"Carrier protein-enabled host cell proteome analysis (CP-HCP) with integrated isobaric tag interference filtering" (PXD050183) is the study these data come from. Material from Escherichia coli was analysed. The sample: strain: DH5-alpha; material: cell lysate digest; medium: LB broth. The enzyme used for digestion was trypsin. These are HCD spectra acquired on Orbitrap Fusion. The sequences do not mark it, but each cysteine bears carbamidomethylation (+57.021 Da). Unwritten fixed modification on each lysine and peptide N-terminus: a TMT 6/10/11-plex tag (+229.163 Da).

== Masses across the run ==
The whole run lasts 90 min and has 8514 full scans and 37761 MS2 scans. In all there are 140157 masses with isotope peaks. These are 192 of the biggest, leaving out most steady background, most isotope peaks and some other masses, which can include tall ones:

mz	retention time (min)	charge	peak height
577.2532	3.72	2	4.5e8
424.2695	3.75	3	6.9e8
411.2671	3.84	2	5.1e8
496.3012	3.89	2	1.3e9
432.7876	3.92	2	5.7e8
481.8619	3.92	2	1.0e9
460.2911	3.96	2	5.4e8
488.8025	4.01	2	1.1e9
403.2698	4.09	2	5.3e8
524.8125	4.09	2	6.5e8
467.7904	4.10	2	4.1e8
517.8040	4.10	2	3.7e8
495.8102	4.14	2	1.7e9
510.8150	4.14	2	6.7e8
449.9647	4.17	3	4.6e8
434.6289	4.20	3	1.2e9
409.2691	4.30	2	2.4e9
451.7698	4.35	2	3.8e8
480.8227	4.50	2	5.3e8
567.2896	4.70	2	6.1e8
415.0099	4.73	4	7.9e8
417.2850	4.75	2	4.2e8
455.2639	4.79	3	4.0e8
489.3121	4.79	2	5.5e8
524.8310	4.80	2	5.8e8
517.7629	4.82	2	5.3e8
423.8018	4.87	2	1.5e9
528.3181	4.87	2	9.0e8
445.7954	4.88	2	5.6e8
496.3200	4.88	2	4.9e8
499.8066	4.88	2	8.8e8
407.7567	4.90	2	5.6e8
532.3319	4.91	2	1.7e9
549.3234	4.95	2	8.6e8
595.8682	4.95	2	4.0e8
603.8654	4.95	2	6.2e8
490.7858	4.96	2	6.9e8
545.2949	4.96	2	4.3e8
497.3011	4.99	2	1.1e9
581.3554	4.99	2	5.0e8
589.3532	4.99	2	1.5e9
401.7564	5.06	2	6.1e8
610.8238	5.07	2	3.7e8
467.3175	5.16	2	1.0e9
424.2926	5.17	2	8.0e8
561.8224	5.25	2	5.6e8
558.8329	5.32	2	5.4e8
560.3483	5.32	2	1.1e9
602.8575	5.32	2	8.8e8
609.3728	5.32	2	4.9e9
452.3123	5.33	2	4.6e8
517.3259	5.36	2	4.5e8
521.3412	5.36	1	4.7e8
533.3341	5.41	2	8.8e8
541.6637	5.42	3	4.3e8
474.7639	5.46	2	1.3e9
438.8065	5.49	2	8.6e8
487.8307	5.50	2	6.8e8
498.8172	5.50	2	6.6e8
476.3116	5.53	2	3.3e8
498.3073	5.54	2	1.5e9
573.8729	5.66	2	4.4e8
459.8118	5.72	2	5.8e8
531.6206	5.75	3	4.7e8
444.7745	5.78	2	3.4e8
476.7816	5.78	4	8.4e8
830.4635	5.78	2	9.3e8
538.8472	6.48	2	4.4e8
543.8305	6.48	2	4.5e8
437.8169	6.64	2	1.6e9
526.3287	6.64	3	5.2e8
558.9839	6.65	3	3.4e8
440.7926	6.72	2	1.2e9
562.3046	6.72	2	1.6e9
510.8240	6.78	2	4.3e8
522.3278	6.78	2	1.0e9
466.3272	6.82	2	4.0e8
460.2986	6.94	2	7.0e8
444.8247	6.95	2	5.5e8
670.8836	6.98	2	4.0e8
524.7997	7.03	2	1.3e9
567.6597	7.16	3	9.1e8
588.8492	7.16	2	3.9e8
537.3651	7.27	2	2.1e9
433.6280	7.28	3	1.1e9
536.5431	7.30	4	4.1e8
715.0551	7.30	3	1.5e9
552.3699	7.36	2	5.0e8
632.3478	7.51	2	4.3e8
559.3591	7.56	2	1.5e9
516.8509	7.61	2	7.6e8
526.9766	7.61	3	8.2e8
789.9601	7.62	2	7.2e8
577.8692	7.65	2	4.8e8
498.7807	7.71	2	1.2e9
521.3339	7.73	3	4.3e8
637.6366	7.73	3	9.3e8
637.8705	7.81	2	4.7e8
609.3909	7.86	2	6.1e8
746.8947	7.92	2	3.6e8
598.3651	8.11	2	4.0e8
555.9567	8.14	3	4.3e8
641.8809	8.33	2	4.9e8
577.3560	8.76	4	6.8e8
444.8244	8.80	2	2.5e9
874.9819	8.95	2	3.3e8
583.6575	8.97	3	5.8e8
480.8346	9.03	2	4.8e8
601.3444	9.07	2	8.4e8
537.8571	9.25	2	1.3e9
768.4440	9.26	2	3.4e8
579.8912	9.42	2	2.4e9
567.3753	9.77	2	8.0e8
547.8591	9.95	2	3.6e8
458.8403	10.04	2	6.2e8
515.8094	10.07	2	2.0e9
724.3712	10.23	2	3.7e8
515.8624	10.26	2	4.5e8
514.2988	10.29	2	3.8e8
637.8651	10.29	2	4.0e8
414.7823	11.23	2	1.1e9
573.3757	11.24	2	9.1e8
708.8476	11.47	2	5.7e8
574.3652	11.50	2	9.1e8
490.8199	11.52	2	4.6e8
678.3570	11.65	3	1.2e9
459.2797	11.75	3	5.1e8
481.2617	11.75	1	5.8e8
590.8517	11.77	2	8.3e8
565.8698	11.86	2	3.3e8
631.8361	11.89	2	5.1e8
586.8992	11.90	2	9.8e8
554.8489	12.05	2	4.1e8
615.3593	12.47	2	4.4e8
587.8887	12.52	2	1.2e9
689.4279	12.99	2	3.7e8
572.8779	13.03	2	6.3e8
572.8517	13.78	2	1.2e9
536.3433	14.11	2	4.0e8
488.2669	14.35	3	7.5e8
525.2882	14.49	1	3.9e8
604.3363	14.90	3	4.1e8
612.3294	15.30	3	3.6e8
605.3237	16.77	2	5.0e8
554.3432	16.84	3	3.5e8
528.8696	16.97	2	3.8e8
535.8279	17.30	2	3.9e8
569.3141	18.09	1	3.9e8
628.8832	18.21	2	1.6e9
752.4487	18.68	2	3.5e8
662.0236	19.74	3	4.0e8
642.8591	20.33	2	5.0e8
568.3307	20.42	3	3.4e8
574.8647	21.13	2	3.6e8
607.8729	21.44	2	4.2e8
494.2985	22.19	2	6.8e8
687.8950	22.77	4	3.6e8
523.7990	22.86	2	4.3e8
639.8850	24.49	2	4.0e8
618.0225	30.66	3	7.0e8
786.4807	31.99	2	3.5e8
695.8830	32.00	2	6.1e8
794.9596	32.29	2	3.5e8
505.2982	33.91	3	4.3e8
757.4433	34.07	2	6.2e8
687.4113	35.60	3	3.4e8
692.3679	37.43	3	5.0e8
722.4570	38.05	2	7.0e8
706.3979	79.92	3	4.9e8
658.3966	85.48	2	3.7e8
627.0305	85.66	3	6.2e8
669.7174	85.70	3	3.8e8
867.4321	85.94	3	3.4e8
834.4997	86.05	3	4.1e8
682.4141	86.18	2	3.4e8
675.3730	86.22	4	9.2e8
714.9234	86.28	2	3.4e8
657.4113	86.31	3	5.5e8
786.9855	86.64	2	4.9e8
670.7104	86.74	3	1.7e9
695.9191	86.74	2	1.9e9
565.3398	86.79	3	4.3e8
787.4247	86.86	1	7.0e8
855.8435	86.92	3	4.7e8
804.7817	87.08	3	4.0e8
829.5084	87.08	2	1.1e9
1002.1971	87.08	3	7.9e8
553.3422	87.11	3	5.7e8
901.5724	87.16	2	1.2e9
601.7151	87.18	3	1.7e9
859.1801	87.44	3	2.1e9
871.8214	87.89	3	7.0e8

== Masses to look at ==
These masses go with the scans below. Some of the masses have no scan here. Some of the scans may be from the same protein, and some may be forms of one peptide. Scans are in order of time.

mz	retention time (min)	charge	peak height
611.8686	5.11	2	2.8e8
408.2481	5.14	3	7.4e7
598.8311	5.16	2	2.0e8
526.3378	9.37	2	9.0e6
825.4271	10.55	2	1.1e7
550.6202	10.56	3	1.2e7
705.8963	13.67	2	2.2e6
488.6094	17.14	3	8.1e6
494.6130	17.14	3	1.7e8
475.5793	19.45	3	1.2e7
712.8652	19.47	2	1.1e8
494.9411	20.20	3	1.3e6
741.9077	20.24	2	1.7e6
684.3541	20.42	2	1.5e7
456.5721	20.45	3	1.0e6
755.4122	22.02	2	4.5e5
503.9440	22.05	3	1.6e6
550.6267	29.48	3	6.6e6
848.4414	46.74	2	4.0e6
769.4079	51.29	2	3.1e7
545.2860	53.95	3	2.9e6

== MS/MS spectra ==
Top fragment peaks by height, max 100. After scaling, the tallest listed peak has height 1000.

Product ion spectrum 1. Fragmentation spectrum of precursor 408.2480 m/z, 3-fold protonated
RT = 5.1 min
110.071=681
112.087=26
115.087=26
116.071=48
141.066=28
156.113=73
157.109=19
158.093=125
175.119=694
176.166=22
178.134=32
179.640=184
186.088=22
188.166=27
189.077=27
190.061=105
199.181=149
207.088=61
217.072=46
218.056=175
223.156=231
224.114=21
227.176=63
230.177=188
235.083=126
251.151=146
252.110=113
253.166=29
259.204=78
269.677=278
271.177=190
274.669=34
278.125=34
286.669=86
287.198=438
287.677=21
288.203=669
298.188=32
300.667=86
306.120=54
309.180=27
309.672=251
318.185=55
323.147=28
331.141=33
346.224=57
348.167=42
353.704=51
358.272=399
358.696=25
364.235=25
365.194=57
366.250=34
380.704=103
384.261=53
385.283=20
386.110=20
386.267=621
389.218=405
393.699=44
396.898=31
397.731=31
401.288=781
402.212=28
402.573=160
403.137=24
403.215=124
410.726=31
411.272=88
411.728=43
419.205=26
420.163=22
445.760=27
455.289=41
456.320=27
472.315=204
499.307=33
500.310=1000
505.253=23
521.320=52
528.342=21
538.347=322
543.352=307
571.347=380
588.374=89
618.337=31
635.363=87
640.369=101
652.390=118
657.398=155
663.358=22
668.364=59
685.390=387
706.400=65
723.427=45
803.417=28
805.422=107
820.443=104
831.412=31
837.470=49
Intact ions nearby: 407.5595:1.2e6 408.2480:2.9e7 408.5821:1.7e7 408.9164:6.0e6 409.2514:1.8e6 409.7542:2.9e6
Proposed sequence: GVNANHIIR (confidence 0.99)
Protein: Glycerol kinase (glpK, P0A6F4)
Peak assignments: 110.071 imm H | 112.087 imm R-NH3 | 157.109 y_1-H2O | 158.093 y_1-NH3 | 175.119 y_1 | 186.088 internal NA | 199.181 internal II-CO | 223.156 internal HI-CO | 224.114 internal NH-CO | 227.176 internal II | 251.151 internal HI | 252.110 internal NH | 269.677 y_4++ | 271.177 y_2-NH3 | 288.203 y_2 | 318.185 y_5-NH3++ | 323.147 internal ANH | 353.704 y_6-NH3++ | 364.235 internal HII | 365.194 internal NHI | 384.261 y_3-NH3 | 401.288 y_3 | 402.573 prec-NH3+++ | 403.215 b_6-NH3++ | 410.726 y_7-NH3++ | 411.728 b_6++ | 521.320 y_4-NH3 | 538.347 y_4 | 635.363 y_5-NH3 | 652.390 y_5 | 668.364 b_5-NH3 | 685.390 b_5 | 706.400 y_6-NH3 | 723.427 y_6 | 805.422 b_6-NH3 | 820.443 y_7-NH3 | 837.470 y_7

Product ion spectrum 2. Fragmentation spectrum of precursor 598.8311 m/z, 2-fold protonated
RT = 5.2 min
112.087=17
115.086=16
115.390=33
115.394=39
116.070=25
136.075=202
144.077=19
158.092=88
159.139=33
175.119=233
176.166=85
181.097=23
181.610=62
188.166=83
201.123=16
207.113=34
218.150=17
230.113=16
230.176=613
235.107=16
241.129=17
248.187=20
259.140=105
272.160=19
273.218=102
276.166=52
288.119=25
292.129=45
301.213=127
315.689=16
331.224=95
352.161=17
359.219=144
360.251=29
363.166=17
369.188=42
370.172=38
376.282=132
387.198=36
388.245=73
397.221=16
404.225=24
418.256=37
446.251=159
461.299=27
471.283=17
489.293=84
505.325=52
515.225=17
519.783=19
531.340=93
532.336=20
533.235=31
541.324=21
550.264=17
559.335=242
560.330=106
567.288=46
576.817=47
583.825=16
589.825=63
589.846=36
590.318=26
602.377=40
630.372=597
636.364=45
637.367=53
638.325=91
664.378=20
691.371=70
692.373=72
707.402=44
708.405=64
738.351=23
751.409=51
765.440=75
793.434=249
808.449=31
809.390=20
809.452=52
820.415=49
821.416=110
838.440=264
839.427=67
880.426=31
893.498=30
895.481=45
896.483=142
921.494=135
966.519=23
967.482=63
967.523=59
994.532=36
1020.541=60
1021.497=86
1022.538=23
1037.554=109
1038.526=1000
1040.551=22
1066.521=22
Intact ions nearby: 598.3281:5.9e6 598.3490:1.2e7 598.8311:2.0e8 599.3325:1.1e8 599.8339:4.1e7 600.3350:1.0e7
Proposed sequence: ESIAYQTR (confidence 0.99)
Protein: Glycerol kinase (glpK, P0A6F4)
Peak assignments: 112.087 imm R-NH3 | 136.075 imm Y | 158.092 y_1-NH3 | 175.119 y_1 | 201.123 internal SI | 207.113 internal AY-CO | 230.113 internal QT | 235.107 internal AY | 259.140 y_2-NH3 | 272.160 internal SIA | 276.166 y_2 | 292.129 internal YQ | 331.224 a_1 | 359.219 b_1 | 363.166 internal AYQ | 387.198 y_3-NH3 | 404.225 y_3 | 418.256 a_2 | 446.251 b_2 | 531.340 a_3 | 541.324 b_3-H2O | 550.264 y_4-NH3 | 559.335 b_3 | 567.288 y_4 | 589.825 prec-H2O++ | 590.318 prec-NH3++ | 630.372 b_4 | 638.325 y_5 | 751.409 y_6 | 765.440 a_5 | 793.434 b_5 | 821.416 y_7-NH3 | 838.440 y_7 | 893.498 a_6 | 921.494 b_6 | 1022.538 b_7

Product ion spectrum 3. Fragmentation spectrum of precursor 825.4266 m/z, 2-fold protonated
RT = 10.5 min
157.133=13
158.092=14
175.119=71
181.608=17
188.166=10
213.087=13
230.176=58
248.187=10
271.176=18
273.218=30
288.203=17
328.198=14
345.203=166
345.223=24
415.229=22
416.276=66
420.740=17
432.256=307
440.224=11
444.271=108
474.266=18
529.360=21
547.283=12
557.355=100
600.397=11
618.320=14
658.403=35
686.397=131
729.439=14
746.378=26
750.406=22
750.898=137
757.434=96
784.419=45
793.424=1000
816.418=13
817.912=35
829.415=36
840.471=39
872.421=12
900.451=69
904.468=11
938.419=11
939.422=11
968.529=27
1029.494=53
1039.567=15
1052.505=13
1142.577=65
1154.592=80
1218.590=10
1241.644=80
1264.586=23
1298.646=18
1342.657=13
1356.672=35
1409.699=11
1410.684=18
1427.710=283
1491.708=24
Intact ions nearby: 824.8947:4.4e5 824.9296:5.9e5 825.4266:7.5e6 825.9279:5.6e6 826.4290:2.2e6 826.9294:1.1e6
Proposed sequence: DVLEAM(+15.99)QADSGIR (confidence 0.99)
Protein: Glycerol kinase (glpK, P0A6F4)
Peak assignments: 158.092 y_1-NH3 | 175.119 y_1 | 271.176 y_2-NH3 | 288.203 y_2 | 328.198 y_3-NH3 | 345.203 b_1 | 345.223 y_3 | 415.229 y_4-NH3 | 416.276 a_2 | 432.256 y_4 | 444.271 b_2 | 529.360 a_3 | 547.283 y_5 | 557.355 b_3 | 618.320 y_6 | 686.397 b_4 | 729.439 a_5 | 746.378 y_7 | 757.434 b_5 | 793.424 prec-CH4SO++ | 816.418 prec-H2O++ | 829.415 y_8-CH4SO | 840.471 b_6-CH4SO | 900.451 y_9-CH4SO | 904.468 b_6 | 968.529 b_7-CH4SO | 1029.494 y_10-CH4SO | 1039.567 b_8-CH4SO | 1142.577 y_11-CH4SO | 1154.592 b_9-CH4SO | 1218.590 b_9 | 1241.644 y_12-CH4SO | 1298.646 b_11-CH4SO

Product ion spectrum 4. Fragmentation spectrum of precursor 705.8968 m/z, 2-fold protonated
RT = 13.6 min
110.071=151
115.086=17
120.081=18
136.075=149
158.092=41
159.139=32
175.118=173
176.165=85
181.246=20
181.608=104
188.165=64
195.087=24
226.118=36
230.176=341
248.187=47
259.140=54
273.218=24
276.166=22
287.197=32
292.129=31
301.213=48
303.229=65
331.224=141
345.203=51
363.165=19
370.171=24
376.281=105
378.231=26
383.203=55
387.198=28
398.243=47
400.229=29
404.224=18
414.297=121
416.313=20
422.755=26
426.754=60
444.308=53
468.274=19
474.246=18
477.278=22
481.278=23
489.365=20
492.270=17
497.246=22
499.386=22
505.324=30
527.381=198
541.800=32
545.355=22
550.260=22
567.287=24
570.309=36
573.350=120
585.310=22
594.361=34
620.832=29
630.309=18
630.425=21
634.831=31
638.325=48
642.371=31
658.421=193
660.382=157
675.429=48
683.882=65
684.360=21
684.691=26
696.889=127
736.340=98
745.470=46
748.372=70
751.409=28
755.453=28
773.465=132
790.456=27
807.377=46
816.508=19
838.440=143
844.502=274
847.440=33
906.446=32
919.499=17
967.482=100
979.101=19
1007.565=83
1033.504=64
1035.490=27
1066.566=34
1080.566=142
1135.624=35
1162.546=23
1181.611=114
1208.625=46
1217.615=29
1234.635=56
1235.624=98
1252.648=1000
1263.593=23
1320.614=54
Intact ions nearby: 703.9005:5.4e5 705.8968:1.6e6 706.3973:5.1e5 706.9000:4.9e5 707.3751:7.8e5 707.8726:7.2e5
Compared with scan 2, this peptide measures about 214.13 Da heavier. Recurring here: that scan's y_1, y_2, y_3, y_4, y_5, y_6 and y_7. Shifted by that mass: that scan's b_1 to 573.350 (b_3 here), b_2 to 660.382 (b_4 here), b_3 to 773.465 (b_5 here), b_4 to 844.502 (b_6 here), b_5 to 1007.565 (b_7 here).
Proposed sequence: TLESIAYQTR (confidence 0.99)
Protein: Glycerol kinase (glpK, P0A6F4)
Peak assignments: 136.075 imm Y | 158.092 y_1-NH3 | 175.118 y_1 | 259.140 y_2-NH3 | 276.166 y_2 | 303.229 a_1 | 331.224 b_1 | 363.165 internal AYQ | 387.198 y_3-NH3 | 404.224 y_3 | 416.313 a_2 | 444.308 b_2 | 545.355 a_3 | 550.260 y_4-NH3 | 567.287 y_4 | 573.350 b_3 | 638.325 y_5 | 642.371 b_4-H2O | 660.382 b_4 | 696.889 prec-H2O++ | 745.470 a_5 | 751.409 y_6 | 755.453 b_5-H2O | 773.465 b_5 | 816.508 a_6 | 838.440 y_7 | 844.502 b_6 | 967.482 y_8 | 1007.565 b_7 | 1080.566 y_9 | 1135.624 b_8

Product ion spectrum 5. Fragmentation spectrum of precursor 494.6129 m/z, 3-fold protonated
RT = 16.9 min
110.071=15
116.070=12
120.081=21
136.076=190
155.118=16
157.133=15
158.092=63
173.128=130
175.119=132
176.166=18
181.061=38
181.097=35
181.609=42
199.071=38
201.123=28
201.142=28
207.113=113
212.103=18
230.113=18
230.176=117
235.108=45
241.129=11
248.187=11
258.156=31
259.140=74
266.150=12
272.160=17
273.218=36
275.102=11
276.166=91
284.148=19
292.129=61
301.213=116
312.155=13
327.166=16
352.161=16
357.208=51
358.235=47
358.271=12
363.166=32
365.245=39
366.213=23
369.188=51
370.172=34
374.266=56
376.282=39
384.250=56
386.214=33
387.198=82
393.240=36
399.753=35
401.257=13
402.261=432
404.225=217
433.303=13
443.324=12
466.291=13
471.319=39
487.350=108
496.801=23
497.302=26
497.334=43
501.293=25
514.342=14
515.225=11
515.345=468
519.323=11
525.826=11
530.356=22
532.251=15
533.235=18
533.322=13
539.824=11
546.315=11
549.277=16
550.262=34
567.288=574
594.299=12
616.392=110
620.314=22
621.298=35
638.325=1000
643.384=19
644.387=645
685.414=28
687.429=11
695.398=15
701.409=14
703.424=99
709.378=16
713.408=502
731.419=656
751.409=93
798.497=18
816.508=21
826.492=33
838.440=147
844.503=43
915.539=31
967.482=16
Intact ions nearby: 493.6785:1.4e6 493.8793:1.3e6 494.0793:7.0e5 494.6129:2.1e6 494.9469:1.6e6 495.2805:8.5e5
Compared with scan 4, the neutral mass is about 71.04 Da heavier. The peaks in common include that scan's y_1, y_2, y_3, y_4, y_5, y_6, y_7 and y_8. Shifted by that mass: scan 4's b_3 to 644.387 (b_4 here), b_4 to 731.419 (b_5 here), b_5 to 844.503 (b_6 here), b_6 to 915.539 (b_7 here).
Proposed sequence: ATLESIAYQTR (confidence 0.99)
Protein: Glycerol kinase (glpK, P0A6F4)
Peak assignments: 136.076 imm Y | 158.092 y_1-NH3 | 173.128 internal SI-CO | 175.119 y_1 | 201.123 internal SI | 207.113 internal AY-CO | 212.103 internal QT-H2O | 230.113 internal QT | 235.108 internal AY | 258.156 y_2-H2O | 259.140 y_2-NH3 | 272.160 internal SIA | 276.166 y_2 | 284.148 y_4++ | 292.129 internal YQ | 363.166 internal AYQ | 386.214 y_3-H2O | 387.198 y_3-NH3 | 404.225 y_3 | 549.277 y_4-H2O | 550.262 y_4-NH3 | 567.288 y_4 | 620.314 y_5-H2O | 621.298 y_5-NH3 | 638.325 y_5 | 644.387 b_4 | 713.408 b_5-H2O | 731.419 b_5 | 751.409 y_6 | 816.508 a_6 | 826.492 b_6-H2O | 838.440 y_7 | 844.503 b_6 | 915.539 b_7 | 967.482 y_8

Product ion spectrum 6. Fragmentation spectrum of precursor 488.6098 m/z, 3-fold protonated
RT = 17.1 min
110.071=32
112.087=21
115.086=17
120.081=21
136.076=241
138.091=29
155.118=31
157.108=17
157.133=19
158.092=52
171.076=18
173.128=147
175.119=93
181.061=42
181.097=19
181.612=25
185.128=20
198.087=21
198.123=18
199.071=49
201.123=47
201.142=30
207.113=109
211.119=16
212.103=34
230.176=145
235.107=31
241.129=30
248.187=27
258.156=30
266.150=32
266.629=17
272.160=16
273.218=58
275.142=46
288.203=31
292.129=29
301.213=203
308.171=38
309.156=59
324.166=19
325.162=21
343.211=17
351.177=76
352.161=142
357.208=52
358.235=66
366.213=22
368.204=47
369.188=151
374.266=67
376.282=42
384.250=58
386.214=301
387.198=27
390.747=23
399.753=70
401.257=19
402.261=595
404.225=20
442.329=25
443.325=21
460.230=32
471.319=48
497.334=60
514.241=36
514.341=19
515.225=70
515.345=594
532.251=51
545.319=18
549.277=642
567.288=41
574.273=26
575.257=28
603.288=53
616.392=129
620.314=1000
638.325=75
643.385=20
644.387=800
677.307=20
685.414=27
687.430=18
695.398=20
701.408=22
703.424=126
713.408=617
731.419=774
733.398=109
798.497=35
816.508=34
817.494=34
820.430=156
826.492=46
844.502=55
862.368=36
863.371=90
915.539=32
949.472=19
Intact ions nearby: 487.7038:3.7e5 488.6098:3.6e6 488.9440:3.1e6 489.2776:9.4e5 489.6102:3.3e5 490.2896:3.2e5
Compared with scan 5, the neutral mass is about 18.01 Da lighter. The peaks in common include that scan's b_4, b_5, b_6, b_7 and y_1. Shifted by that mass, divided by the ion's charge: scan 5's y_2 to 258.156, y_3 to 386.214, y_4 to 549.277, y_4++ to 275.142, y_5 to 620.314.
Proposed sequence: ATLESIAYQT(-18.01)R (confidence 0.90)
Protein: Glycerol kinase (glpK, P0A6F4)
Peak assignments: 112.087 imm R-NH3 | 136.076 imm Y | 157.108 y_1-H2O | 157.133 internal IA-CO | 158.092 y_1-NH3 | 173.128 internal SI-CO | 175.119 y_1 | 185.128 internal IA | 201.123 internal SI | 207.113 internal AY-CO | 212.103 internal QT(-18.01) | 235.107 internal AY | 241.129 y_2-NH3 | 258.156 y_2 | 266.629 y_4-NH3++ | 272.160 internal SIA | 275.142 y_4++ | 292.129 internal YQ | 368.204 y_3-H2O | 369.188 y_3-NH3 | 386.214 y_3 | 532.251 y_4-NH3 | 549.277 y_4 | 603.288 y_5-NH3 | 620.314 y_5 | 644.387 b_4 | 713.408 b_5-H2O | 731.419 b_5 | 733.398 y_6 | 816.508 a_6 | 820.430 y_7 | 826.492 b_6-H2O | 844.502 b_6 | 915.539 b_7 | 949.472 y_8

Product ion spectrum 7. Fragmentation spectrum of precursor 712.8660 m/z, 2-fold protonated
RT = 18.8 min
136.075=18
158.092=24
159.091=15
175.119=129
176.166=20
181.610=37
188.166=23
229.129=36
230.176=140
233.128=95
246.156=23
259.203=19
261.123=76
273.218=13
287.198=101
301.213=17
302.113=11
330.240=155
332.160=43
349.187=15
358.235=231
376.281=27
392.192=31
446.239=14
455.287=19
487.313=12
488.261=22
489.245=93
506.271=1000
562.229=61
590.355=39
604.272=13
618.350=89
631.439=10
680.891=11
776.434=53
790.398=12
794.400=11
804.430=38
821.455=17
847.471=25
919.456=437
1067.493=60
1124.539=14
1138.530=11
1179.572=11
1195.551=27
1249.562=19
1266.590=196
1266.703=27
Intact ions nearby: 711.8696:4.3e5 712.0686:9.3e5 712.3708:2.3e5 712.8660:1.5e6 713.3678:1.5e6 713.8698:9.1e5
Proposed sequence: GAPYWDPYAR (confidence 0.99)
Protein: Glycerol kinase (glpK, P0A6F4)
Peak assignments: 136.075 imm Y | 158.092 y_1-NH3 | 159.091 imm W | 175.119 y_1 | 229.129 y_2-NH3 | 233.128 internal PY-CO | 246.156 y_2 | 261.123 internal PY | 302.113 internal WD | 330.240 a_2 | 332.160 internal APY | 358.235 b_2 | 392.192 y_3-NH3 | 455.287 b_3 | 488.261 y_4-H2O | 489.245 y_4-NH3 | 506.271 y_4 | 562.229 internal PYWD | 590.355 a_4 | 604.272 y_5-NH3 | 618.350 b_4 | 776.434 a_5 | 804.430 b_5 | 919.456 b_6 | 1067.493 y_8 | 1138.530 y_9 | 1179.572 b_8

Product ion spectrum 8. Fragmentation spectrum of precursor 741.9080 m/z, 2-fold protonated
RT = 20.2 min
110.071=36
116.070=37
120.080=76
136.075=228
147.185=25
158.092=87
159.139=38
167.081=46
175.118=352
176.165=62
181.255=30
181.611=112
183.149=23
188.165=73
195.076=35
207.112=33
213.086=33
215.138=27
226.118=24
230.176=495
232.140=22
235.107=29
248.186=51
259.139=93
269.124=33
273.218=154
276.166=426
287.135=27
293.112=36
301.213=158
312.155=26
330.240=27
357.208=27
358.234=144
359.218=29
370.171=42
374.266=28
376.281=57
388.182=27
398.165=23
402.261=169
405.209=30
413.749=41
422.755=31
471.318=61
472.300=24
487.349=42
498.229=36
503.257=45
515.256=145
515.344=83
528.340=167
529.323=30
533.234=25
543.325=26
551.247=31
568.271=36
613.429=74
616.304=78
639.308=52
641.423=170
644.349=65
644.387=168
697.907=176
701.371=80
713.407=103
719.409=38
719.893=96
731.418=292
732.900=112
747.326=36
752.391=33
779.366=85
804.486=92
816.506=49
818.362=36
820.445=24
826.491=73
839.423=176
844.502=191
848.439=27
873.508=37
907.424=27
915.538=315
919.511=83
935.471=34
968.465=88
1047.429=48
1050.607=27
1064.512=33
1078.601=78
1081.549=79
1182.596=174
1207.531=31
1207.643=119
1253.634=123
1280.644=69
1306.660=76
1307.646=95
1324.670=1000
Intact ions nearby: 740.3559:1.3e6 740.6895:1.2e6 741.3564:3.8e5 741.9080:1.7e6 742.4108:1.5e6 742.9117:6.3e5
Against scan 5, this peptide measures about 0.98 Da heavier. The peaks in common include that scan's b_4, b_5, b_6, b_7, y_1 and y_2. Moved by the same mass: scan 5's y_3 to 405.209, y_4 to 568.271, y_5 to 639.308, y_6 to 752.391, y_7 to 839.423.
Proposed sequence: ATLESIAYQ(+0.98)TR (confidence 0.99)
Protein: Glycerol kinase (glpK, P0A6F4)
Peak assignments: 136.075 imm Y | 158.092 y_1-NH3 | 175.118 y_1 | 207.112 internal AY-CO | 215.138 internal TL | 235.107 internal AY | 259.139 y_2-NH3 | 276.166 y_2 | 293.112 internal YQ(+0.98) | 301.213 b_1 | 374.266 a_2 | 388.182 y_3-NH3 | 402.261 b_2 | 405.209 y_3 | 487.349 a_3 | 515.344 b_3 | 551.247 y_4-NH3 | 568.271 y_4 | 639.308 y_5 | 644.387 b_4 | 713.407 b_5-H2O | 731.418 b_5 | 732.900 prec-H2O++ | 752.391 y_6 | 816.506 a_6 | 826.491 b_6-H2O | 839.423 y_7 | 844.502 b_6 | 915.538 b_7 | 968.465 y_8 | 1050.607 a_8 | 1064.512 y_9-NH3 | 1078.601 b_8 | 1081.549 y_9 | 1182.596 y_10 | 1207.643 b_9

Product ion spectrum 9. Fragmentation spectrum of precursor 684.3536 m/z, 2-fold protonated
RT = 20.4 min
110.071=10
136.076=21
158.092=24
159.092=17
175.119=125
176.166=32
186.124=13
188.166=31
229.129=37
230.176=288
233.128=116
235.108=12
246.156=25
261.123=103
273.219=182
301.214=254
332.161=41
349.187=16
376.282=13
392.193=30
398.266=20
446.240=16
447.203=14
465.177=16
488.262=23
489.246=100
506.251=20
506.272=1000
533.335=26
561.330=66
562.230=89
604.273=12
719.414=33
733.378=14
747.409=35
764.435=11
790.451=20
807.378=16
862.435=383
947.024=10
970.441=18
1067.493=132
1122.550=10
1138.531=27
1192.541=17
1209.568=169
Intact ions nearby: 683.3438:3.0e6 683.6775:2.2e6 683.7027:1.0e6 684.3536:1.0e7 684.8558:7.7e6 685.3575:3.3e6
Against scan 7, the neutral mass is about 57.02 Da lighter. Recurring here: that scan's y_1, y_2, y_4 and y_8. Moved by the same mass: that scan's b_5 to 747.409 (b_4 here), b_6 to 862.435 (b_5 here), b_8 to 1122.550 (b_7 here).
Proposed sequence: APYWDPYAR (confidence 0.99)
Protein: Glycerol kinase (glpK, P0A6F4)
Peak assignments: 136.076 imm Y | 158.092 y_1-NH3 | 159.092 imm W | 175.119 y_1 | 229.129 y_2-NH3 | 233.128 internal PY-CO | 235.108 internal YA | 246.156 y_2 | 261.123 internal PY | 332.161 internal PYA | 392.193 y_3-NH3 | 447.203 internal PYW | 465.177 internal YWD | 488.262 y_4-H2O | 489.246 y_4-NH3 | 506.272 y_4 | 562.230 internal PYWD | 604.273 y_5-NH3 | 747.409 b_4 | 807.378 y_6 | 862.435 b_5 | 970.441 y_7 | 1067.493 y_8 | 1122.550 b_7

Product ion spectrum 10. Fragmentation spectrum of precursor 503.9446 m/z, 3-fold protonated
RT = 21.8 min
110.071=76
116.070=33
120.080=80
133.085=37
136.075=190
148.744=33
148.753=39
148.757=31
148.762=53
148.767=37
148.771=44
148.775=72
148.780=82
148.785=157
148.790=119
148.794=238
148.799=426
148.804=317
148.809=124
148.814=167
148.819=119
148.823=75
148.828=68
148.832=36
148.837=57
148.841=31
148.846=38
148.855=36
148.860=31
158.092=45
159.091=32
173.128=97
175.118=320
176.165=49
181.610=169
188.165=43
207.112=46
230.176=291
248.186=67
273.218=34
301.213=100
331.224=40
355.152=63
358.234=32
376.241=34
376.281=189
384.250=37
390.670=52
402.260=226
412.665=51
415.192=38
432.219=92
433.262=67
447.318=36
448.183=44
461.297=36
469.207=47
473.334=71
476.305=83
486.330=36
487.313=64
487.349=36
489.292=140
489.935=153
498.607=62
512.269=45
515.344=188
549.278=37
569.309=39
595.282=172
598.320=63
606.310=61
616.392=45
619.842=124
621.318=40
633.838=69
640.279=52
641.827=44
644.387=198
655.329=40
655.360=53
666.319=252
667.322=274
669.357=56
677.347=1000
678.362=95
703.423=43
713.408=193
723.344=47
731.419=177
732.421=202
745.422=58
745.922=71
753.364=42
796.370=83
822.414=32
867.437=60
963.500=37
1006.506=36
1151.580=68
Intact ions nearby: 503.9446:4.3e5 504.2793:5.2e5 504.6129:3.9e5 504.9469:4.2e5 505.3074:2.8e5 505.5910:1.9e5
Against scan 5, the neutral mass is about 28.00 Da heavier. Recurring here: that scan's b_4, b_5 and y_1. Moved by the same mass: scan 5's y_3 to 432.219, y_4 to 595.282, y_5 to 666.319.
Proposed sequence: ATLESIAYQT(+27.99)R (confidence 0.90)
Protein: Glycerol kinase (glpK, P0A6F4)
Peak assignments: 136.075 imm Y | 158.092 y_1-NH3 | 175.118 y_1 | 273.218 a_1 | 301.213 b_1 | 384.250 b_2-H2O | 402.260 b_2 | 415.192 y_3-NH3 | 432.219 y_3 | 487.349 a_3 | 515.344 b_3 | 595.282 y_4 | 616.392 a_4 | 644.387 b_4 | 666.319 y_5 | 703.423 a_5 | 713.408 b_5-H2O | 731.419 b_5

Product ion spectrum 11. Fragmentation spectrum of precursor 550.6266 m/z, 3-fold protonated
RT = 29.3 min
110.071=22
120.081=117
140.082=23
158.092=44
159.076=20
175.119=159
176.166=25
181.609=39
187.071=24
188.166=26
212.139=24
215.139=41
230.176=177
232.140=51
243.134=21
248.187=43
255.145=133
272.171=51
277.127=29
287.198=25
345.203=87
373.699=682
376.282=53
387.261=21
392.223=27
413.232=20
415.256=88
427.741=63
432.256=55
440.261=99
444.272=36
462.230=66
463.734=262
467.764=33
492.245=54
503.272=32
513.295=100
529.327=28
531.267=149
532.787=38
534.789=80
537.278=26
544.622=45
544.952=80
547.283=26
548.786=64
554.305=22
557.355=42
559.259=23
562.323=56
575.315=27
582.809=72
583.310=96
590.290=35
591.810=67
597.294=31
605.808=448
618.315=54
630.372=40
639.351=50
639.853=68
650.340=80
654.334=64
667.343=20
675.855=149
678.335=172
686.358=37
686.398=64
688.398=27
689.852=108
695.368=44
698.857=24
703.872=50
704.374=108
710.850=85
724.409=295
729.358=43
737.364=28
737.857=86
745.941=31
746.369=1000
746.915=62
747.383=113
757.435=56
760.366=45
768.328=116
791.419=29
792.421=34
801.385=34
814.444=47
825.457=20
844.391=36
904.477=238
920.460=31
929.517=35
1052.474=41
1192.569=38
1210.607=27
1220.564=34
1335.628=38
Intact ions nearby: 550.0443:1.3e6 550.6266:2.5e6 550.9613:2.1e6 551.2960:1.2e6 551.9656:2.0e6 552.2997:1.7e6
The same neutral mass as scan 3, at another charge, but 19 min later. The peaks in common include scan 3's b_4, b_5, b_6, y_1, y_4, y_5, y_6 and y_7.
Proposed sequence: DVLEAM(+15.99)QADSGIR (confidence 0.90)
Protein: Glycerol kinase (glpK, P0A6F4)
Peak assignments: 158.092 y_1-NH3 | 175.119 y_1 | 345.203 b_1 | 373.699 y_7++ | 432.256 y_4 | 444.272 b_2 | 544.622 prec-H2O+++ | 544.952 prec-NH3+++ | 547.283 y_5 | 557.355 b_3 | 618.315 y_6 | 686.398 b_4 | 729.358 y_7-NH3 | 746.369 y_7 | 757.435 b_5 | 904.477 b_6

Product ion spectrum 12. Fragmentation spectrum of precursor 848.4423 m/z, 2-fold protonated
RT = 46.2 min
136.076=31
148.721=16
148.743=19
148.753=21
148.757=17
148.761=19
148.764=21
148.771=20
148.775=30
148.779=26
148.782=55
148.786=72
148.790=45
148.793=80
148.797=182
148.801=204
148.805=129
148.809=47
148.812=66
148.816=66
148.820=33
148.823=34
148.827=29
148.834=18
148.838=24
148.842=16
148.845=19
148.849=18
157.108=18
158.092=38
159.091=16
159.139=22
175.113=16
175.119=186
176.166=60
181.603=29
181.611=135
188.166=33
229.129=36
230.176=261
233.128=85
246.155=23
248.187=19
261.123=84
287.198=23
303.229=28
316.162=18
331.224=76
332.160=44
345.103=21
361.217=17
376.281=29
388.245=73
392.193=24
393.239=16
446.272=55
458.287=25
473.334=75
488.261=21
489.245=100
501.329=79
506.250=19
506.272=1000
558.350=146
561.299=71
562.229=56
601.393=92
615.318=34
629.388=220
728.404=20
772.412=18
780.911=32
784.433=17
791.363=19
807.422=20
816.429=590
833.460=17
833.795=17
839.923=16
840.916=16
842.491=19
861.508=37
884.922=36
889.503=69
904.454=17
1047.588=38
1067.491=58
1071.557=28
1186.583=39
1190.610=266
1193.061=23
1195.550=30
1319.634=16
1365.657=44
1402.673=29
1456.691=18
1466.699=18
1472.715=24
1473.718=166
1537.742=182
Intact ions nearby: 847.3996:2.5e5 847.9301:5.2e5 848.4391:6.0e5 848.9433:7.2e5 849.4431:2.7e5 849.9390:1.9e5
Relative to scan 7, this peptide measures about 271.15 Da heavier. Shared peaks include that scan's y_1, y_2, y_4 and y_8. Shifted by that mass: that scan's b_2 to 629.388 (b_5 here), b_4 to 889.503 (b_7 here), b_6 to 1190.610 (b_9 here).
Proposed sequence: TGLGAPYWDPYAR (confidence 0.99)
Protein: Glycerol kinase (glpK, P0A6F4)
Peak assignments: 136.076 imm Y | 157.108 y_1-H2O | 158.092 y_1-NH3 | 159.091 imm W | 175.119 y_1 | 229.129 y_2-NH3 | 246.155 y_2 | 303.229 a_1 | 331.224 b_1 | 332.160 internal APY | 388.245 b_2 | 392.193 y_3-NH3 | 473.334 a_3 | 488.261 y_4-H2O | 489.245 y_4-NH3 | 501.329 b_3 | 506.272 y_4 | 558.350 b_4 | 562.229 internal PYWD | 601.393 a_5 | 629.388 b_5 | 839.923 prec-NH3++ | 861.508 a_7 | 889.503 b_7 | 1067.491 y_8 | 1190.610 b_9 | 1195.550 y_10 | 1365.657 y_12

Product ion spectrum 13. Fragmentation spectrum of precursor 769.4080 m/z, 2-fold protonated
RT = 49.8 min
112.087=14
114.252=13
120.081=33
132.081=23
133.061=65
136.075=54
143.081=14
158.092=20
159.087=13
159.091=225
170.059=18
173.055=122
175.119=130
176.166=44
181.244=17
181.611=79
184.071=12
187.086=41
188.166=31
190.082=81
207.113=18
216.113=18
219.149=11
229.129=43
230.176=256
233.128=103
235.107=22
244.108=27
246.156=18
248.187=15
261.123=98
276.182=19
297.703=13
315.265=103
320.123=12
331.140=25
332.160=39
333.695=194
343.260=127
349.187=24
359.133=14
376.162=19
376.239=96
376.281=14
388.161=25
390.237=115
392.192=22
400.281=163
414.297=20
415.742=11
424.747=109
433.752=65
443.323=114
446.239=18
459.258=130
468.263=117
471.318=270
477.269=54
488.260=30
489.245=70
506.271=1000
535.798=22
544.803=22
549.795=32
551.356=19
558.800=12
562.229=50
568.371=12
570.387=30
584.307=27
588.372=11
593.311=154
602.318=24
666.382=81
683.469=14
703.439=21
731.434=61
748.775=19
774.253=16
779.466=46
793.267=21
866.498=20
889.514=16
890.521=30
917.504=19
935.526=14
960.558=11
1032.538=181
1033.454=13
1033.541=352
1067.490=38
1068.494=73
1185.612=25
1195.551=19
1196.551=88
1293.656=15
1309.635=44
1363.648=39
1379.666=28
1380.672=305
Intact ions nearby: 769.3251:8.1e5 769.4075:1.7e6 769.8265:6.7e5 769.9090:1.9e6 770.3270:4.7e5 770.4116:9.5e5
Relative to scan 7, the neutral mass is about 113.08 Da heavier. The peaks in common include that scan's y_1, y_2, y_4 and y_8. Moved by the same mass: that scan's b_2 to 471.318 (b_3 here), b_3 to 568.371 (b_4 here), b_4 to 731.434 (b_5 here), b_5 to 917.504 (b_6 here), b_6 to 1032.538 (b_7 here).
Proposed sequence: LGAPYWDPYAR (confidence 0.99)
Protein: Glycerol kinase (glpK, P0A6F4)
Peak assignments: 112.087 imm R-NH3 | 136.075 imm Y | 158.092 y_1-NH3 | 159.091 imm W | 175.119 y_1 | 229.129 y_2-NH3 | 246.156 y_2 | 315.265 a_1 | 332.160 internal APY | 343.260 b_1 | 392.192 y_3-NH3 | 400.281 b_2 | 443.323 a_3 | 471.318 b_3 | 488.260 y_4-H2O | 489.245 y_4-NH3 | 506.271 y_4 | 562.229 internal PYWD | 568.371 b_4 | 703.439 a_5 | 731.434 b_5 | 889.514 a_6 | 917.504 b_6 | 1032.538 b_7 | 1067.490 y_8 | 1195.551 y_10

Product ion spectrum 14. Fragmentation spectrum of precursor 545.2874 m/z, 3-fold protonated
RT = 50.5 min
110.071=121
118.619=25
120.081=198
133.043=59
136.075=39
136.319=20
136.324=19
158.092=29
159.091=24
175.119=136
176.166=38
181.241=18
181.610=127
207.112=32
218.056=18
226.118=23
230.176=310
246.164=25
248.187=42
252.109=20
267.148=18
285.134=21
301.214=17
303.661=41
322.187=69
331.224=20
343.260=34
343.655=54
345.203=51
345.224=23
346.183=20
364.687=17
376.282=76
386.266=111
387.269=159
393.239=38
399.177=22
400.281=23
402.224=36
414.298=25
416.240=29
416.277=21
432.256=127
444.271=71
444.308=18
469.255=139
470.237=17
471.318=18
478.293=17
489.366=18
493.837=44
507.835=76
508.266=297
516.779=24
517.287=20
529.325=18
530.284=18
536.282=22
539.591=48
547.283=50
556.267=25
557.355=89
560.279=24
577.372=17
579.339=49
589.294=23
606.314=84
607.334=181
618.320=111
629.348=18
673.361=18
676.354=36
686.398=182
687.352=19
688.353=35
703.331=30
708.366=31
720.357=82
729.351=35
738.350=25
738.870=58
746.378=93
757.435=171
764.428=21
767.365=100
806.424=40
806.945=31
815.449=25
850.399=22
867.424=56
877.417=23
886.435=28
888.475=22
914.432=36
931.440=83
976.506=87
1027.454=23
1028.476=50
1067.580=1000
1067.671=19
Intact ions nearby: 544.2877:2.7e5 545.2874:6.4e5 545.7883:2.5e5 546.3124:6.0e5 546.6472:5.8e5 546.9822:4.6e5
Compared with scan 3, this peptide measures about 16.00 Da lighter. Recurring here: scan 3's b_4, b_5, y_1, y_3, y_4, y_5, y_6 and y_7. Moved by the same mass: scan 3's b_6 to 888.475.
Proposed sequence: DVLEAMQADSGIR (confidence 0.99)
Protein: Glycerol kinase (glpK, P0A6F4)
Peak assignments: 158.092 y_1-NH3 | 175.119 y_1 | 345.224 y_3 | 364.687 y_7-H2O++ | 432.256 y_4 | 444.271 b_2 | 547.283 y_5 | 557.355 b_3 | 618.320 y_6 | 686.398 b_4 | 729.351 y_7-NH3 | 746.378 y_7 | 757.435 b_5 | 877.417 y_8 | 888.475 b_6 | 931.440 y_9-NH3

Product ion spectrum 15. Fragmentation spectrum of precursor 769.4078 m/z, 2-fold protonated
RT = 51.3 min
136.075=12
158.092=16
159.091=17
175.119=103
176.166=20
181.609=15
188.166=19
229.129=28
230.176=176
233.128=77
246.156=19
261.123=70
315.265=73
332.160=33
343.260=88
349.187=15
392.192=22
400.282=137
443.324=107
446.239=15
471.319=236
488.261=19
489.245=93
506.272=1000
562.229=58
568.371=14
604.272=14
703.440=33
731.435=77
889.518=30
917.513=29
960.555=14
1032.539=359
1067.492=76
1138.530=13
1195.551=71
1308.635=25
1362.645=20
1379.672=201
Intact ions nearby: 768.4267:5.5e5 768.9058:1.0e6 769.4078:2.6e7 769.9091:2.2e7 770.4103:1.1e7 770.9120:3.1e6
Same precursor as scan 13, but 2 min later. Recurring here: scan 13's b_5, b_6, b_7, y_1, y_2, y_4, y_8 and y_10.
Proposed sequence: LGAPYWDPYAR (confidence 0.99)
Protein: Glycerol kinase (glpK, P0A6F4)
Peak assignments: 136.075 imm Y | 158.092 y_1-NH3 | 159.091 imm W | 175.119 y_1 | 229.129 y_2-NH3 | 233.128 internal PY-CO | 246.156 y_2 | 261.123 internal PY | 315.265 a_1 | 332.160 internal APY | 343.260 b_1 | 392.192 y_3-NH3 | 400.282 b_2 | 443.324 a_3 | 471.319 b_3 | 488.261 y_4-H2O | 489.245 y_4-NH3 | 506.272 y_4 | 562.229 internal PYWD | 568.371 b_4 | 604.272 y_5-NH3 | 703.440 a_5 | 731.435 b_5 | 889.518 a_6 | 917.513 b_6 | 1032.539 b_7 | 1067.492 y_8 | 1138.530 y_9 | 1195.551 y_10

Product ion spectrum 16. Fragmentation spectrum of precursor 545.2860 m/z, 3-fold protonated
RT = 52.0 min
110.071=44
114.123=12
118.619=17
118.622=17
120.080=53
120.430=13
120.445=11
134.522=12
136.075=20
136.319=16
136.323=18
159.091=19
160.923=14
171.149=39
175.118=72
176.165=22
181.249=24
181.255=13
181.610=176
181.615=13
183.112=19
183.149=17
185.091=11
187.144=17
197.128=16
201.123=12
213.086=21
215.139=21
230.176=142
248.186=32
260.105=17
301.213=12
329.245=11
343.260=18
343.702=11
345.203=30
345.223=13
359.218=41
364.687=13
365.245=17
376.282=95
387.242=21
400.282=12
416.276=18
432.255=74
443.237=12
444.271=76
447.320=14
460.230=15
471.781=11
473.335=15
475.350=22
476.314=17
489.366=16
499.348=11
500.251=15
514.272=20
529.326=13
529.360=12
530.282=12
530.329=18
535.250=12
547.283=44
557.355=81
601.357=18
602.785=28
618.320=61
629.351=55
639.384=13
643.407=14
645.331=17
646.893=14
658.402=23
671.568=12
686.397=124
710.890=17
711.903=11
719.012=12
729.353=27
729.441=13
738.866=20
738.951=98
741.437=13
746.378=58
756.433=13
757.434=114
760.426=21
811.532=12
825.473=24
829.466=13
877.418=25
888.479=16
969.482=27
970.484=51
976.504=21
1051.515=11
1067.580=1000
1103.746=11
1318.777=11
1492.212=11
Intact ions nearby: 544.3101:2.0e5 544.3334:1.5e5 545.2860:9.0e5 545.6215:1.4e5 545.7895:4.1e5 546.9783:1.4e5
Same precursor as scan 14, but 2 min later. Shared peaks include scan 14's b_6, y_1, y_3, y_4, y_5, y_6, y_7 and y_8.
Proposed sequence: DVLEAMQADSGIR (confidence 0.99)
Protein: Glycerol kinase (glpK, P0A6F4)
Peak assignments: 175.118 y_1 | 345.203 b_1 | 345.223 y_3 | 364.687 y_7-H2O++ | 416.276 a_2 | 432.255 y_4 | 444.271 b_2 | 529.360 a_3 | 547.283 y_5 | 557.355 b_3 | 618.320 y_6 | 645.331 y_12++ | 658.402 a_4 | 686.397 b_4 | 729.353 y_7-NH3 | 746.378 y_7 | 757.434 b_5 | 877.418 y_8 | 888.479 b_6

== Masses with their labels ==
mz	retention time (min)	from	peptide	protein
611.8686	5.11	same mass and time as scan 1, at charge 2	GVNANHIIR	glpK
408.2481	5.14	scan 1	GVNANHIIR	glpK
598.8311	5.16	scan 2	ESIAYQTR	glpK
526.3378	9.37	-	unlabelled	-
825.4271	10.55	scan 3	DVLEAM(+15.99)QADSGIR	glpK
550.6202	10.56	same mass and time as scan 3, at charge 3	DVLEAM(+15.99)QADSGIR	glpK
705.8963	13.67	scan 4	TLESIAYQTR	glpK
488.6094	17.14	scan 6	ATLESIAYQT(-18.01)R	glpK
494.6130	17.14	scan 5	ATLESIAYQTR	glpK
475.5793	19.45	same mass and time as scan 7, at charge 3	GAPYWDPYAR	glpK
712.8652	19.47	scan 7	GAPYWDPYAR	glpK
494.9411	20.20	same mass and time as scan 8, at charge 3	ATLESIAYQ(+0.98)TR	glpK
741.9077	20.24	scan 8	ATLESIAYQ(+0.98)TR	glpK
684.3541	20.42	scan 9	APYWDPYAR	glpK
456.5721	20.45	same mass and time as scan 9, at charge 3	APYWDPYAR	glpK
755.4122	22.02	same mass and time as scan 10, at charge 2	ATLESIAYQT(+27.99)R	glpK
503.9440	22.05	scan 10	ATLESIAYQT(+27.99)R	glpK
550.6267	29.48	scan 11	DVLEAM(+15.99)QADSGIR	glpK
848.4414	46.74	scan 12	TGLGAPYWDPYAR	glpK
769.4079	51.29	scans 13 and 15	LGAPYWDPYAR	glpK
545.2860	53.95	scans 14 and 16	DVLEAMQADSGIR	glpK

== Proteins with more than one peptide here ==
- Scans 1, 2, 3, 4, 5, 6, 7, 8, 9, 10, 11, 12, 13, 14, 15 and 16: 9 peptides of Glycerol kinase (glpK, P0A6F4). These scans cover residues 350-362 and 371-403 of its 502 residues.